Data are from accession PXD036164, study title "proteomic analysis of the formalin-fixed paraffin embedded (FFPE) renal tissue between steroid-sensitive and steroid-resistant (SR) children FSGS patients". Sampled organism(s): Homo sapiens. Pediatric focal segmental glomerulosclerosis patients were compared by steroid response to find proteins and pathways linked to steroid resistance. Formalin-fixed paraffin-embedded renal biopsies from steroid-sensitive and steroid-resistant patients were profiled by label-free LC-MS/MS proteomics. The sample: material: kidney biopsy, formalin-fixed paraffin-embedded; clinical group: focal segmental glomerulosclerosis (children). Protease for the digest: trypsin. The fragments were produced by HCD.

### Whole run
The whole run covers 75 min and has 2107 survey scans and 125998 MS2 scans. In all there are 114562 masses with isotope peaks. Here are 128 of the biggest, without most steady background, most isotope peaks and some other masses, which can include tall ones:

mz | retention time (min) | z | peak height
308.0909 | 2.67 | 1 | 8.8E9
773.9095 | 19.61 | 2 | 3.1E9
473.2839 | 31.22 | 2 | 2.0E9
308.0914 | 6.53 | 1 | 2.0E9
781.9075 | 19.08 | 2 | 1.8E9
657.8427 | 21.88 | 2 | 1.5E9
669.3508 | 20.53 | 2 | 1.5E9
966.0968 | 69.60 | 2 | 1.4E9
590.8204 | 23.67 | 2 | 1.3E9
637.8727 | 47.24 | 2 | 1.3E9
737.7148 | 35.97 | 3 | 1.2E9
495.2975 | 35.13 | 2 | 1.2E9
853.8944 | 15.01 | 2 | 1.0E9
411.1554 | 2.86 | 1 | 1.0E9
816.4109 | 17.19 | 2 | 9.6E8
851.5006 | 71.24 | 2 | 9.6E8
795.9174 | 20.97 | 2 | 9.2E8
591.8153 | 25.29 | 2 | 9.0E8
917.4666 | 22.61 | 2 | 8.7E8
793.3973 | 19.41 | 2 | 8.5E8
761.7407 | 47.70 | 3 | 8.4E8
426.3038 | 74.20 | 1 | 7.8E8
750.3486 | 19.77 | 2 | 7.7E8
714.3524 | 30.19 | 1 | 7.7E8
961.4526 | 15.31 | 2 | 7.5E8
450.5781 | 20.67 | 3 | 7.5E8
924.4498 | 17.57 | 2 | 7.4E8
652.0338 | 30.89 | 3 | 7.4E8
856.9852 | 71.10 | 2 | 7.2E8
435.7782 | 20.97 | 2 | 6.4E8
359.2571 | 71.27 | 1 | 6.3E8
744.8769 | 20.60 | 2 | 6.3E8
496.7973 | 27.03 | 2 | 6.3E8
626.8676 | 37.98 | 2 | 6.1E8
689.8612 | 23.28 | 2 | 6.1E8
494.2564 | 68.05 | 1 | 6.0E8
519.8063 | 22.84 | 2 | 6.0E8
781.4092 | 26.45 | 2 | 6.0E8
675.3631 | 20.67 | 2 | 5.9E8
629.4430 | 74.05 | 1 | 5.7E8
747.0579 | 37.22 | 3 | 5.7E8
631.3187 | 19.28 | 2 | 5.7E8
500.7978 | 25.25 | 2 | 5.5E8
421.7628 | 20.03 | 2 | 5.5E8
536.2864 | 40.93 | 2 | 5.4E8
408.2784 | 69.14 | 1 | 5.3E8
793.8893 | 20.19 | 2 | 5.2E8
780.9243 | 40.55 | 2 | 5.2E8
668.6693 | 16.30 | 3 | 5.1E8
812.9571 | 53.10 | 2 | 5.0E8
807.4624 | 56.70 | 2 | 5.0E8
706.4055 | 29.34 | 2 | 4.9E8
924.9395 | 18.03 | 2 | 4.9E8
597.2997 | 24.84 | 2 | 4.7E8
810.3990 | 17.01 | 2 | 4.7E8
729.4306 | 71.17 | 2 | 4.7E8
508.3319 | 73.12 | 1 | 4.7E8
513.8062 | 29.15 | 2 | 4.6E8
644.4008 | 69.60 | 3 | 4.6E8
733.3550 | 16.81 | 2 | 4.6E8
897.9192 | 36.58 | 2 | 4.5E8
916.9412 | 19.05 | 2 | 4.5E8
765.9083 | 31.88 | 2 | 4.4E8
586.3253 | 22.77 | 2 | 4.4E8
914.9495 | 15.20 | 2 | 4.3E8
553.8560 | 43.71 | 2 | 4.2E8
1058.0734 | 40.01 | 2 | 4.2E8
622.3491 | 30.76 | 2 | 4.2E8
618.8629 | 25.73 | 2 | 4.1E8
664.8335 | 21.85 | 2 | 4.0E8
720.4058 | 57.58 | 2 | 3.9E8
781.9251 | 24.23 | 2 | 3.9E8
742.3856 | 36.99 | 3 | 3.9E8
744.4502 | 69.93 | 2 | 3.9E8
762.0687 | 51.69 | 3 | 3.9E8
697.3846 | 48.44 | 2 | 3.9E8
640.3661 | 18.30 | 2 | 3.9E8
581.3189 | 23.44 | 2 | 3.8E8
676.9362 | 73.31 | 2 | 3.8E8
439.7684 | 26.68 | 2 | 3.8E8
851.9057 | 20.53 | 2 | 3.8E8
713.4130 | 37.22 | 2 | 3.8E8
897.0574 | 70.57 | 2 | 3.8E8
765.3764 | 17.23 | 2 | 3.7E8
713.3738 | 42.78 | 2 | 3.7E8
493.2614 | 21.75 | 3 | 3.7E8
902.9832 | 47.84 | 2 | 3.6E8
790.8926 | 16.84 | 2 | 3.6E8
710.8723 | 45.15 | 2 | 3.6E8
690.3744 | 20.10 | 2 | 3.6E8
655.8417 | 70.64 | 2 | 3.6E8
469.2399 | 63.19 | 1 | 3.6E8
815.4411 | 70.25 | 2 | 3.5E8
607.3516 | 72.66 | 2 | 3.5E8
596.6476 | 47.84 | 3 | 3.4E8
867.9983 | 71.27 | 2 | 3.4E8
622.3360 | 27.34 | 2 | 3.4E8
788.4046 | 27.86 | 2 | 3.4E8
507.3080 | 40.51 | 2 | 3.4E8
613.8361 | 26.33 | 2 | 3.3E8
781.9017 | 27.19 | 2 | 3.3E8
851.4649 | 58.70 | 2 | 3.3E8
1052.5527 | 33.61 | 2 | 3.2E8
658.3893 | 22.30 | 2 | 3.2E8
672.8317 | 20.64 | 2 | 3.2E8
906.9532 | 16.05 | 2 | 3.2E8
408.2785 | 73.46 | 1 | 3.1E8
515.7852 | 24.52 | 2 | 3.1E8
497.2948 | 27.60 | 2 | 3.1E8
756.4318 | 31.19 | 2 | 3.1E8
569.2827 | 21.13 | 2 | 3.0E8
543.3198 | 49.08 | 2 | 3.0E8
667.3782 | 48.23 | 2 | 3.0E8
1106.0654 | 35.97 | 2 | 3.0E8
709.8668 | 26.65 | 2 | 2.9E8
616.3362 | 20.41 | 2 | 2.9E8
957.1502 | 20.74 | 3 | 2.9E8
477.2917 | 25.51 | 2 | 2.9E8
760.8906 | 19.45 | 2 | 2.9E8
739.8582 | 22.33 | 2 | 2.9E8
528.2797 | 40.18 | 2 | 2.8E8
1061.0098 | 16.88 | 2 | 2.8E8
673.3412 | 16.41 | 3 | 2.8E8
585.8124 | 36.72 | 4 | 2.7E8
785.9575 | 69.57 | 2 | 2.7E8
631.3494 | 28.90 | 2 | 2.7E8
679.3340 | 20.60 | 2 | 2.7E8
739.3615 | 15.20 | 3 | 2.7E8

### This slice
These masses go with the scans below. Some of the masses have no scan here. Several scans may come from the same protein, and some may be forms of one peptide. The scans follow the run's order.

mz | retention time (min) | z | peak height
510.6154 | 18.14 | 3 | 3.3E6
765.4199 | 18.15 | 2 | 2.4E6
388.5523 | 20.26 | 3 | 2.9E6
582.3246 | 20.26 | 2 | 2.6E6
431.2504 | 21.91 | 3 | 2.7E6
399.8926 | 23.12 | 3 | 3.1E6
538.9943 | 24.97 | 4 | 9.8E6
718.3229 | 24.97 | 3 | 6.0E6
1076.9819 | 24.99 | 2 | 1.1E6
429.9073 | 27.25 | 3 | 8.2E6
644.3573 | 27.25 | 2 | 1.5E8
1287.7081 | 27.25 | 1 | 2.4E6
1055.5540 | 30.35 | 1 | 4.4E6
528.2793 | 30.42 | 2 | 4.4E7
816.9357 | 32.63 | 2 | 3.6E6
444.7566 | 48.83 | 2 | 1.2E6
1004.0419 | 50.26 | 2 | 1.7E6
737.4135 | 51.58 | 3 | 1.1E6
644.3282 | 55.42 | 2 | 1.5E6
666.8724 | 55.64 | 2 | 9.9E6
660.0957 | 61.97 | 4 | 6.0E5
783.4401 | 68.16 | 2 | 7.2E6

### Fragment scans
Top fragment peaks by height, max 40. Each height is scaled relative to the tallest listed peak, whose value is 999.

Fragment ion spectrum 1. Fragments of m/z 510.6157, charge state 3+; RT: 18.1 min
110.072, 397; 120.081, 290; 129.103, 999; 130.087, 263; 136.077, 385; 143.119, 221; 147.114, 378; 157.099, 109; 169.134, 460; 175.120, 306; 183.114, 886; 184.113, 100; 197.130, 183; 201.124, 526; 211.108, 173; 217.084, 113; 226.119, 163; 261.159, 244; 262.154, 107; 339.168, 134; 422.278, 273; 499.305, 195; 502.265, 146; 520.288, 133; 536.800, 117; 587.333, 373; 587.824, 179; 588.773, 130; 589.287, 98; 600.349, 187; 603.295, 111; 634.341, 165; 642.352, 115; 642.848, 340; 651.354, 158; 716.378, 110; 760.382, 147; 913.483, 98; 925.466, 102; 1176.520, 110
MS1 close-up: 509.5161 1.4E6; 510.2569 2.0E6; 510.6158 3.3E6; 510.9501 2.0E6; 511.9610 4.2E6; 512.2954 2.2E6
Candidate: EVQTNDLK[Methyl]EVVNK - 25%; alternatively EVQTNDLKE[Methyl]VVNK - 10%
Localization is not certain.
From: Small ribosomal subunit protein eS1 (RPS3A, P61247), if the peptide is right
Fragment assignments (best match): 129.10: y1-H2O, 201.12: a2, 147.11: y1, 587.33: y10++, 642.85: y11-NH3++, 422.28: y7++, 130.09: y1-NH3, 261.16: y2, 211.11: b2-H2O, 651.35: y11++, 339.17: b3-H2O, 536.80: y9++, 642.35: y11-H2O++, 925.47: b8-NH3

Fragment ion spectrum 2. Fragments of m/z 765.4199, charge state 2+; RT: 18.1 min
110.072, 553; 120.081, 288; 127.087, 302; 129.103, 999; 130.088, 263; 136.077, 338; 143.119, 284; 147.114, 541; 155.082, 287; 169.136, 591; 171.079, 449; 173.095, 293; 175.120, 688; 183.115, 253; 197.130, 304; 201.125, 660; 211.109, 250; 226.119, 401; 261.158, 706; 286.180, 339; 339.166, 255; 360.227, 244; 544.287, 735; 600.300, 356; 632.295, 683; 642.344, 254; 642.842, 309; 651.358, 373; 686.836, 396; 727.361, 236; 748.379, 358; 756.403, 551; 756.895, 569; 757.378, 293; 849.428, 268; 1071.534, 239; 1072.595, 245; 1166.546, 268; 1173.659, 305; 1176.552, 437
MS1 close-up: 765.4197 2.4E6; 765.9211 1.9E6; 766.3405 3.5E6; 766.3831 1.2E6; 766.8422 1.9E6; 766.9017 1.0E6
Candidate: EVQTNDLK[Methyl]EVVNK - 55%; alternatively EVQTNDLKE[Methyl]VVNK - 20%; alternatively EVQTND[Methyl]LKEVVNK - 15%
Localization is not certain.
From: Small ribosomal subunit protein eS1 (RPS3A, P61247)
Fragment assignments (best match): 129.10: y1-H2O, 261.16: y2, 201.13: a2, 756.90: precursor-NH3++, 756.40: precursor-H2O++, 147.11: y1, 651.36: y11++, 642.84: y11-NH3++, 1173.66: y10, 130.09: y1-NH3, 339.17: b3-H2O, 642.34: y11-H2O++, 211.11: b2-H2O, 1072.60: y9, 360.23: y3, 1071.53: b9

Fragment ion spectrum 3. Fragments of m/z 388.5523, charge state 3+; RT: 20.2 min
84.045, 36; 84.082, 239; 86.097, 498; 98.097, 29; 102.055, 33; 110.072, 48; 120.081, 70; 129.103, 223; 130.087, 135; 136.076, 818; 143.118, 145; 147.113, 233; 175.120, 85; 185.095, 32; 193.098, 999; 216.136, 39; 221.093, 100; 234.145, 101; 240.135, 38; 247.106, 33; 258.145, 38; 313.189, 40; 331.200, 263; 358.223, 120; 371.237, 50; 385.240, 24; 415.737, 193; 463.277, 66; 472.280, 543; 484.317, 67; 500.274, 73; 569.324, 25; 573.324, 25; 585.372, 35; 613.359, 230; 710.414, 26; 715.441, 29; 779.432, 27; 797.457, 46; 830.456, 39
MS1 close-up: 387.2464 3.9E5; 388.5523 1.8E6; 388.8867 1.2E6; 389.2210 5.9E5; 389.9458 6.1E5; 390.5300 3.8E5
Candidate: GYLDK[Methyl]LEPSK - 85%; alternatively GYLDKLE[Methyl]PSK - 5%
Localization is not certain.
From: ATP synthase F(1) complex subunit alpha, mitochondrial (ATP5F1A, P25705)
Fragment assignments (best match): 193.10: a2, 136.08: immonium Y, 472.28: y8++, 86.10: immonium L/I, 331.20: y3, 84.08: immonium K-NH3, 147.11: y1, 129.10: y1-H2O, 415.74: y7++, 130.09: y1-NH3, 358.22: y6++, 234.15: y2, 221.09: b2, 500.27: int. DK[Methyl]LE, 484.32: int. LDK[Methyl]L, 463.28: y8-H2O++, 313.19: y3-H2O, 216.14: y2-H2O, 258.15: int. DK[Methyl], 84.05: immonium E-H2O, 102.06: immonium E, 715.44: y6, 573.32: y5

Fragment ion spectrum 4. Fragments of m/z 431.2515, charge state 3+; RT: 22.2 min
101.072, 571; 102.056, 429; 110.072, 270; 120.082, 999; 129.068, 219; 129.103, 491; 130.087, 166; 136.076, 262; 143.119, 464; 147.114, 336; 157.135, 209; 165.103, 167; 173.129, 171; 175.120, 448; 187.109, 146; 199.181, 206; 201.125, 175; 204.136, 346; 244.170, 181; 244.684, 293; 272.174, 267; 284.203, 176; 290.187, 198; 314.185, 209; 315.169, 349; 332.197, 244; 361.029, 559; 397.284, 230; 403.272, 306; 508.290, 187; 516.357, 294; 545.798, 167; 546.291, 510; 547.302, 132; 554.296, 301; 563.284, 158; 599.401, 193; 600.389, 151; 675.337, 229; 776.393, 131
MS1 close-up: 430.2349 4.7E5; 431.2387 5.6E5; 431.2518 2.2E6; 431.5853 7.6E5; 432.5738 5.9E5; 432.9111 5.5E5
Candidate: FK[Methyl]LITEDVQGK - 90%
From: Small ribosomal subunit protein eS1 (RPS3A, P61247)
Fragment assignments: 120.08: immonium F, 101.07: immonium Q, 546.29: y5, 129.10: y1-H2O, 102.06: immonium E, 315.17: y3-NH3, 204.14: y2, 147.11: y1, 403.27: b3, 516.36: b4, 272.17: b2-H2O, 332.20: y3, 675.34: y6, 314.19: y3-H2O, 290.19: b2, 599.40: b5-H2O, 130.09: y1-NH3, 187.11: y2-NH3

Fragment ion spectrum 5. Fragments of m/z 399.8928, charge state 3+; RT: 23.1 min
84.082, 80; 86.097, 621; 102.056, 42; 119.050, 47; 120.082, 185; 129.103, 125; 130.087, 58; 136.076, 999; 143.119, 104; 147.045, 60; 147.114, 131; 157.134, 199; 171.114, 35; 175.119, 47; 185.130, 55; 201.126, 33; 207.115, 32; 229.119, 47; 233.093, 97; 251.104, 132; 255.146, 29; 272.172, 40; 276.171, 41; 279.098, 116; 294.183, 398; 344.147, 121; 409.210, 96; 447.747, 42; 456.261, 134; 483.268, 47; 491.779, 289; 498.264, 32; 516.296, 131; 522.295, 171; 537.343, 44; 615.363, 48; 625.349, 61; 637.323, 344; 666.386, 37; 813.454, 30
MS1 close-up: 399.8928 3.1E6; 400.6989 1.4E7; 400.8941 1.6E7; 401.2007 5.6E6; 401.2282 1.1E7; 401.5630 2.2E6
Candidate: ALEAFETFK[Methyl]K - 70%
From: Sorbitol dehydrogenase (SORD, Q00796), if the peptide is right
Fragment assignments: 86.10: immonium L/I, 157.13: a2, 120.08: immonium F, 147.11: y1, 129.10: y1-H2O, 84.08: immonium K-NH3, 130.09: y1-NH3, 185.13: b2, 537.34: y4, 102.06: immonium E, 666.39: y5, 498.26: y8-H2O++, 813.45: y6

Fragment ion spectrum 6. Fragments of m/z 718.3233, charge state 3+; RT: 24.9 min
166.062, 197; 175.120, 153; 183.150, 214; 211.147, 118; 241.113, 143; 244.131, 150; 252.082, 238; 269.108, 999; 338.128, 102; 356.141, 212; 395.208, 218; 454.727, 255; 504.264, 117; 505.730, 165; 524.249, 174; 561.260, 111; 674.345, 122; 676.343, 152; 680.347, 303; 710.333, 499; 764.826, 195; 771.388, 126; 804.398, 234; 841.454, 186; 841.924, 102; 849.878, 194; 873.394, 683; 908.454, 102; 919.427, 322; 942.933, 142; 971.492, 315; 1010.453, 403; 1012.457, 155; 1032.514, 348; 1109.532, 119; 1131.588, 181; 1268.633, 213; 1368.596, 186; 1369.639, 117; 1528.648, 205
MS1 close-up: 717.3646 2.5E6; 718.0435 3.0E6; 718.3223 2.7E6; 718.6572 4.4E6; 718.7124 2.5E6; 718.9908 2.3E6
Candidate: MHSVGIC[Carbamidomethyl]GSDVHYWEYGR - 99%
From: Sorbitol dehydrogenase (SORD, Q00796)
Fragment assignments: 269.11: b2, 873.39: y6, 710.33: y5, 1010.45: y7, 395.21: y3, 356.14: b3, 1528.65: y12, 764.83: y12++, 849.88: y14++, 1368.60: y11, 524.25: y4, 505.73: y7++, 175.12: y1, 244.13: int. SVG, 241.11: a2, 942.93: y16++, 1109.53: y8, 338.13: b3-H2O
Likely co-fragmented peptide: IPPYHYIHVLDQNSNVSR/3 at m/z 718.04, with 211.15: b2, 676.34: y6, 771.39: b6, 804.40: y7, 919.43: y8, 1032.51: y9, 1131.59: y10

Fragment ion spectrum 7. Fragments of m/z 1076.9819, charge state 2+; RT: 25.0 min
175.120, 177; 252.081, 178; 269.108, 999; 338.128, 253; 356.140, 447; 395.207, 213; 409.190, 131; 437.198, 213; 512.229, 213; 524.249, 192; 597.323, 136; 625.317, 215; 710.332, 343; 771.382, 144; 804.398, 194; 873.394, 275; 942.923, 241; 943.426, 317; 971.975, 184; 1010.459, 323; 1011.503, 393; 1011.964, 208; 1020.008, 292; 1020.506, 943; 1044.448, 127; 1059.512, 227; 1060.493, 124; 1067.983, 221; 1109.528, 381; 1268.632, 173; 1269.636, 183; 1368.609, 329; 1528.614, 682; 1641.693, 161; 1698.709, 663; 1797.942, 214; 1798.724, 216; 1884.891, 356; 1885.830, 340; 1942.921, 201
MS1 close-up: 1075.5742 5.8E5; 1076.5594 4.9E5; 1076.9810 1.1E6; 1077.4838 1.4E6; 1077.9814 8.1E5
Same neutral mass as scan 6, at another charge and at about the same time. Recurring here: scan 6's y4, y5, y6, y7, y8, y11, y12 and y16++.
Candidate: MHSVGIC[Carbamidomethyl]GSDVHYWEYGR - 99%
From: Sorbitol dehydrogenase (SORD, Q00796)
Fragment assignments: 269.11: b2, 1528.61: y12, 356.14: b3, 1109.53: y8, 710.33: y5, 1368.61: y11, 1010.46: y7, 943.43: y16++ isotope, 873.39: y6, 338.13: b3-H2O, 942.92: y16++, 1067.98: precursor-H2O++, 625.32: b6, 395.21: y3, 512.23: b5, 437.20: b4-H2O, 524.25: y4, 175.12: y1, 1641.69: y13, 597.32: a6, 1044.45: b10

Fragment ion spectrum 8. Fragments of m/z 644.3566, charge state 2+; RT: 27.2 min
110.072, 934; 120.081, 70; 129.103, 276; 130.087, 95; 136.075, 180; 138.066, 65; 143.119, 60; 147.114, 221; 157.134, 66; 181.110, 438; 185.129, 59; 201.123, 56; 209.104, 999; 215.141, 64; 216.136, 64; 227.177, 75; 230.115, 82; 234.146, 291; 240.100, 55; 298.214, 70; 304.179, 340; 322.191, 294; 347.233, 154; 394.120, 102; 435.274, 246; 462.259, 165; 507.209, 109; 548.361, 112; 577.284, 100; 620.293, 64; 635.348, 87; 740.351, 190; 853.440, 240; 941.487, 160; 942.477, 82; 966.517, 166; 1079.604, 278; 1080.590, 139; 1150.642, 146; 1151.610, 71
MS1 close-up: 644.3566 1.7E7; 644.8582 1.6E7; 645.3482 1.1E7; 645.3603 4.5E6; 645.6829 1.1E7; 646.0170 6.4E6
Candidate: HALIIYDDLSK - 99%
From: ATP synthase F(1) complex subunit alpha, mitochondrial (ATP5F1A, P25705)
Fragment assignments: 209.10: b2, 110.07: immonium H, 181.11: a2, 304.18: b3-H2O, 322.19: b3, 234.15: y2, 1079.60: y9, 129.10: y1-H2O, 435.27: b4, 853.44: y7, 147.11: y1, 740.35: y6, 136.08: immonium Y, 966.52: y8, 462.26: y4, 941.49: b8, 347.23: y3, 1150.64: y10, 548.36: b5, 507.21: int. IYDD, 577.28: y5, 130.09: y1-NH3, 635.35: precursor-H2O++, 227.18: int. LI, 298.21: int. ALI, 157.13: int. AL-CO, 216.14: y2-H2O, 185.13: int. AL, 201.12: int. LS

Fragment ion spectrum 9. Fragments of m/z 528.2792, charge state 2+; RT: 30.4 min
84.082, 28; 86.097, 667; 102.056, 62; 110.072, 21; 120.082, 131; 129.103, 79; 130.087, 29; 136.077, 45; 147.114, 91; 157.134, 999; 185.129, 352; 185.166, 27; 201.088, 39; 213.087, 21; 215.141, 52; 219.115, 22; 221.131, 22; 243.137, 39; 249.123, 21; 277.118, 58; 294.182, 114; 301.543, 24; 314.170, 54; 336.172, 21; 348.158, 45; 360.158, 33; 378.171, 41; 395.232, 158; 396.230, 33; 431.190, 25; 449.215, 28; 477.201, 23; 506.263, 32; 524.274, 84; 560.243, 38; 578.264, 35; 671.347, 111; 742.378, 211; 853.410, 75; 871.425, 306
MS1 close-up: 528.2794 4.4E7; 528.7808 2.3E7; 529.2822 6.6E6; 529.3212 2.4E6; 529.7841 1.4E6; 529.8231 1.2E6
Candidate: ALEAFETFK - 99%
From: Sorbitol dehydrogenase (SORD, Q00796)
Fragment assignments: 157.13: a2, 86.10: immonium L/I, 185.13: b2, 871.43: y7, 742.38: y6, 395.23: y3, 120.08: immonium F, 294.18: y2, 671.35: y5, 147.11: y1, 524.27: y4, 129.10: y1-H2O, 853.41: y7-H2O, 102.06: immonium E, 277.12: int. FE, 314.17: b3, 215.14: int. LE-CO, 348.16: int. EAF, 378.17: int. FET, 243.14: int. LE, 201.09: int. EA, 360.16: int. FET-H2O, 506.26: y4-H2O, 130.09: y1-NH3, 84.08: immonium K-NH3, 477.20: int. EAFE, 219.12: int. AF, 221.13: int. TF-CO, 336.17: y5++, 249.12: int. TF

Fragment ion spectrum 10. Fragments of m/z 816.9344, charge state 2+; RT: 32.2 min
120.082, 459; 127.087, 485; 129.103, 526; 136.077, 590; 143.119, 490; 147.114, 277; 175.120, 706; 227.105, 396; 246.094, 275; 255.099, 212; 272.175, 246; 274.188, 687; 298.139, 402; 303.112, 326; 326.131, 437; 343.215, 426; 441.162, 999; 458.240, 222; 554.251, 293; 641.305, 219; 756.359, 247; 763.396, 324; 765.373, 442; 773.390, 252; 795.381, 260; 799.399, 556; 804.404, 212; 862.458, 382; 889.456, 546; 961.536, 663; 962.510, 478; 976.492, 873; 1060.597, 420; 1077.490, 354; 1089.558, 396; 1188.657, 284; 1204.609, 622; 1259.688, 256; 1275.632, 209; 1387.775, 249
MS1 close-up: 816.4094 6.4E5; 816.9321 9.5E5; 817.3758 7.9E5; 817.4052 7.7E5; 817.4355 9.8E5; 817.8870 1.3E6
Candidate: [Carbamyl]-AMGAAQVVVTDLSATR - 60%
From: Sorbitol dehydrogenase (SORD, Q00796), if the peptide is right
Fragment assignments: 175.12: y1, 961.54: y9, 1060.60: y10, 862.46: y8, 303.11: b3, 763.40: y7, 1188.66: y11, 246.09: b2, 1259.69: y12, 1387.78: y14

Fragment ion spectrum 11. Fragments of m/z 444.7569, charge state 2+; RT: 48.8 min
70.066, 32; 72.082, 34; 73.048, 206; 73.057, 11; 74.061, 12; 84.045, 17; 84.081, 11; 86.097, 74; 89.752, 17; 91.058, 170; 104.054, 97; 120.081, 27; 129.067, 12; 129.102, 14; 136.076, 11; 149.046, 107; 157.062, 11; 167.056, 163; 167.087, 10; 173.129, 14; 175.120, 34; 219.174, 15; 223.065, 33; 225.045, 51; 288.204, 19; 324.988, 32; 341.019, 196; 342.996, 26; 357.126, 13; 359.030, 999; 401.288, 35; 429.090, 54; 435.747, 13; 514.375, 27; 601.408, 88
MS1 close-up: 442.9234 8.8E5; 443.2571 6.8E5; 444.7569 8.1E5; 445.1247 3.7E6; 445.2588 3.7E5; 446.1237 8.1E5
Candidate: [Formyl]-QMSLLLR - 70%
From: ATP synthase F(1) complex subunit alpha, mitochondrial (ATP5F1A, P25705), if the peptide is right
Fragment assignments: 104.05: immonium M, 601.41: y5, 86.10: immonium L/I, 401.29: y3, 175.12: y1, 514.38: y4, 288.20: y2, 84.05: immonium Q-NH3, 357.13: b3-H2O, 435.75: precursor-H2O++, 129.07: a1, 157.06: b1

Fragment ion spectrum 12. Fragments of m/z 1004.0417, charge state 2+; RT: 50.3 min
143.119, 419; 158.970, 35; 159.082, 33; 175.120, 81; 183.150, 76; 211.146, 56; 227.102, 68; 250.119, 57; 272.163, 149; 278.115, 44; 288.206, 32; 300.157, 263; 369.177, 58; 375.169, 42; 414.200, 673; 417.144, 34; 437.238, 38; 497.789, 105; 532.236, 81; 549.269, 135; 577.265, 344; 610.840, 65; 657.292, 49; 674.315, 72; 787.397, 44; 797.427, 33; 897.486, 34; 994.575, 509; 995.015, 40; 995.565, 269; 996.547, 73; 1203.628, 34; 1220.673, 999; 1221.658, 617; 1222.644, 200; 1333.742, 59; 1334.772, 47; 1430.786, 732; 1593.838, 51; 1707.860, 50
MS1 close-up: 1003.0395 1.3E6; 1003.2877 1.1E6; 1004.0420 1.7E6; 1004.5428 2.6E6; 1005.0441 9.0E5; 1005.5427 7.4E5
Candidate: [Carbamidomethyl]-LENYPIPEPGPNEVLLR - 65%; alternatively LE[Carbamidomethyl]NYPIPEPGPNEVLLR - 10%
Localization is not certain.
From: Sorbitol dehydrogenase (SORD, Q00796), if the peptide is right
Fragment assignments (best match): 1220.67: y11, 1430.79: y13, 414.20: b3, 994.58: y9, 143.12: a1, 577.27: b4, 300.16: b2, 272.16: a2, 549.27: a4, 497.79: y9++, 175.12: y1, 183.15: int. PI-CO, 674.32: b5, 227.10: int. PE, 610.84: y11++, 1333.74: y12, 250.12: int. NY-CO, 211.15: int. PI, 1593.84: y14, 657.29: b5-NH3, 278.12: int. NY, 787.40: b6, 375.17: int. NYP, 995.02: precursor-H2O++, 437.24: int. PIPE, 1203.63: y11-NH3, 797.43: y14++, 288.21: y2

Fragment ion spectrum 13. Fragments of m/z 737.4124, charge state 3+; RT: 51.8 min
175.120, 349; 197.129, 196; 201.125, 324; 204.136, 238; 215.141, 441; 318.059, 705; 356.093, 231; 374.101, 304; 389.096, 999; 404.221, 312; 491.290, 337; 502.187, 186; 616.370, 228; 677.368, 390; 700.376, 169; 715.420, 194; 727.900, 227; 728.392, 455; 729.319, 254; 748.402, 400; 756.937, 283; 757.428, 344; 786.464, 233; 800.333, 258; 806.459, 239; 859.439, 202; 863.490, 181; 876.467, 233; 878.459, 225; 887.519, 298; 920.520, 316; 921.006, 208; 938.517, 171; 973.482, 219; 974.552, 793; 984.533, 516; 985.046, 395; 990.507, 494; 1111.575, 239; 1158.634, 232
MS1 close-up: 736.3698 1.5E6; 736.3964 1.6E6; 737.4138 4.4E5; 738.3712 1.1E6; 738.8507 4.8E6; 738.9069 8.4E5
Candidate: EIGADLVLQISK[Methyl]ESPQEIAR - 20%; alternatively EIGADLVLQISKE[Methyl]SPQEIAR - 5%; alternatively EIGADLVLQISKESPQE[Methyl]IAR - 5%
Localization is not certain.
From: Sorbitol dehydrogenase (SORD, Q00796), if the peptide is right
Fragment assignments (best match): 984.53: y18++, 215.14: a2, 748.40: y13-NH3++, 175.12: y1, 920.52: y16++, 756.94: y13++, 806.46: y14++, 1158.63: y10, 700.38: y12++

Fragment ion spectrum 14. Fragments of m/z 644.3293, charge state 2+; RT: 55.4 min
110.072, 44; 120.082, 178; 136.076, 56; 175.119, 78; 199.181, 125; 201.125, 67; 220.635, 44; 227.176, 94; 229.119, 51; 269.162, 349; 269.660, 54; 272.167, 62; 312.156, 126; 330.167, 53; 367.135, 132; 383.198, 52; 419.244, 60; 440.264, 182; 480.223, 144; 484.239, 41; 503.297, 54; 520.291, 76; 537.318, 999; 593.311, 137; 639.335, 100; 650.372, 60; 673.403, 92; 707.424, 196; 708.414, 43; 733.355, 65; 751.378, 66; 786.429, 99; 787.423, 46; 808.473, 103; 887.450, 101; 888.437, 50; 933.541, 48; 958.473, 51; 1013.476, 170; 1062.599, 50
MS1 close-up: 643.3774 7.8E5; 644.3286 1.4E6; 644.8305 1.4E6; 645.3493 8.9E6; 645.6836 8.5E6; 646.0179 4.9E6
Candidate: [Formyl]-TVTATFGYPFR - 85%
From: Synaptophysin-like protein 1 (SYPL1, Q16563)
Fragment assignments: 120.08: immonium F, 312.16: b3-H2O, 887.45: y7, 639.34: y5, 175.12: y1, 201.13: a2, 419.24: y3, 136.08: immonium Y, 330.17: b3, 383.20: b4-H2O, 229.12: b2, 958.47: y8, 484.24: b5-H2O

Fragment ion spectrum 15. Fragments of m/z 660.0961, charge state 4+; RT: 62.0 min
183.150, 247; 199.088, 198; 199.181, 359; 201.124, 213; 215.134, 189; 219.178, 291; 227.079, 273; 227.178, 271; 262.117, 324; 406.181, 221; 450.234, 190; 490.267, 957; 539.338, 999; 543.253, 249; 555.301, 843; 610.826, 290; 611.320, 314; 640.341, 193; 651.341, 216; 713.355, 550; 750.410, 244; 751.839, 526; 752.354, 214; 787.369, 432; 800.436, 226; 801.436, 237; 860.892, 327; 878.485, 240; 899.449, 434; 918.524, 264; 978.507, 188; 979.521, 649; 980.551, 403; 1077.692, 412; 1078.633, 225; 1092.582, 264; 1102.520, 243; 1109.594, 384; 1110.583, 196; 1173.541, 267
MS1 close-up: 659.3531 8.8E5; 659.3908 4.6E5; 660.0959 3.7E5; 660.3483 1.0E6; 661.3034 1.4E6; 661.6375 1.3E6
Candidate: LPDNVTFEEGALIEPLSVGIHAC[Carbamidomethyl]R - 90%
From: Sorbitol dehydrogenase (SORD, Q00796)
Fragment assignments: 555.30: y10++, 713.36: y6, 899.45: y8, 1109.59: y10, 611.32: y11-NH3++, 610.83: y11-H2O++, 1173.54: b11, 1092.58: y10-NH3, 543.25: y4, 183.15: a2, 1102.52: b10, 406.18: y3, 640.34: b6, 450.23: y8++

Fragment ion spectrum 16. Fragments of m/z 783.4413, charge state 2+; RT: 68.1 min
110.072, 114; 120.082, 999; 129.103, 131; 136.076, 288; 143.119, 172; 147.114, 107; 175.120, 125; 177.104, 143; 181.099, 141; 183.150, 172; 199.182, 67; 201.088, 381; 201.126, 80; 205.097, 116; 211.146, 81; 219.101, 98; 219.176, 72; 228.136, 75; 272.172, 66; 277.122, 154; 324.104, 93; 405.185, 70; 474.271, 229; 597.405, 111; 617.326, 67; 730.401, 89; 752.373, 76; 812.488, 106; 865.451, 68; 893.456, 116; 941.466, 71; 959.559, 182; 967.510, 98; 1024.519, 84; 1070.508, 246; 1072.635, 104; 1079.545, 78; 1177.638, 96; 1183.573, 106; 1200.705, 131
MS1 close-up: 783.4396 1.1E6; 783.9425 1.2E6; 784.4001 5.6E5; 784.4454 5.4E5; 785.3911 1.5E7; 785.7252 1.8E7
Candidate: LK[Methyl]EIVTNFLAGFEA - 25%; alternatively LKE[Methyl]IVTNFLAGFEA - 10%
Localization is not certain.
From: ATP synthase F(1) complex subunit alpha, mitochondrial (ATP5F1A, P25705), if the peptide is right
Fragment assignments (best match): 120.08: immonium F, 201.09: y2-H2O, 959.56: b8, 1200.71: b11, 597.41: b5, 812.49: b7, 1072.64: b9, 219.10: y2, 730.40: b13-NH3++, 405.19: y4-H2O

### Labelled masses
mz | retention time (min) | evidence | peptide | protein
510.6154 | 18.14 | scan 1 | EVQTNDLK[Methyl]EVVNK (only a guess) | RPS3A, if the peptide is right
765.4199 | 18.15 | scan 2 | EVQTNDLK[Methyl]EVVNK (site uncertain) | RPS3A
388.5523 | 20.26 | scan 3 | GYLDK[Methyl]LEPSK (site uncertain) | ATP5F1A
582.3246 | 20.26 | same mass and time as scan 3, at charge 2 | GYLDK[Methyl]LEPSK (site uncertain) | ATP5F1A
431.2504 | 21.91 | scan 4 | FK[Methyl]LITEDVQGK | RPS3A
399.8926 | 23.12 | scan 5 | ALEAFETFK[Methyl]K (uncertain) | SORD, if the peptide is right
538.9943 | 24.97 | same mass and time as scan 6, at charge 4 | MHSVGIC[Carbamidomethyl]GSDVHYWEYGR | SORD
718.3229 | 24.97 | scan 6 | MHSVGIC[Carbamidomethyl]GSDVHYWEYGR | SORD
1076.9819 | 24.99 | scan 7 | MHSVGIC[Carbamidomethyl]GSDVHYWEYGR | SORD
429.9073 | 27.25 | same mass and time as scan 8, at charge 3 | HALIIYDDLSK | ATP5F1A
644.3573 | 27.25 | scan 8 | HALIIYDDLSK | ATP5F1A
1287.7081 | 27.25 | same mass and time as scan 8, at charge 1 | HALIIYDDLSK | ATP5F1A
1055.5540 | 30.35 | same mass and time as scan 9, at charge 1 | ALEAFETFK | SORD
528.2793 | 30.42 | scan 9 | ALEAFETFK | SORD
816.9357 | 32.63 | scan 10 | [Carbamyl]-AMGAAQVVVTDLSATR (uncertain) | SORD, if the peptide is right
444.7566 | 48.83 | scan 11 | [Formyl]-QMSLLLR (uncertain) | ATP5F1A, if the peptide is right
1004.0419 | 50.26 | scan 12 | [Carbamidomethyl]-LENYPIPEPGPNEVLLR (uncertain) | SORD, if the peptide is right
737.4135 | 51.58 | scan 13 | EIGADLVLQISK[Methyl]ESPQEIAR (only a guess) | SORD, if the peptide is right
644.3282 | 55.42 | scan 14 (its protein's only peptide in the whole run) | [Formyl]-TVTATFGYPFR | SYPL1 (rests on one peptide)
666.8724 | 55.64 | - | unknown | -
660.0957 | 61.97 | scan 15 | LPDNVTFEEGALIEPLSVGIHAC[Carbamidomethyl]R | SORD
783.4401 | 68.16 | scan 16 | LK[Methyl]EIVTNFLAGFEA (only a guess) | ATP5F1A, if the peptide is right

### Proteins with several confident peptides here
- Scans 2 and 4: 2 peptides of Small ribosomal subunit protein eS1 (RPS3A, P61247). These scans cover residues 84-94 and 175-187 of its 264 residues. Scan 1 may belong here too.
- Scans 3 and 8: 2 peptides of ATP synthase F(1) complex subunit alpha, mitochondrial (ATP5F1A, P25705). These scans cover residues 306-316 and 494-503 of its 553 residues. Scans 11 and 16 may belong here too.
- Scans 6, 7, 9 and 15: 3 peptides of Sorbitol dehydrogenase (SORD, Q00796). These scans cover residues 39-56, 143-166 and 331-339 of its 357 residues. Scans 5, 10, 12 and 13 may belong here too.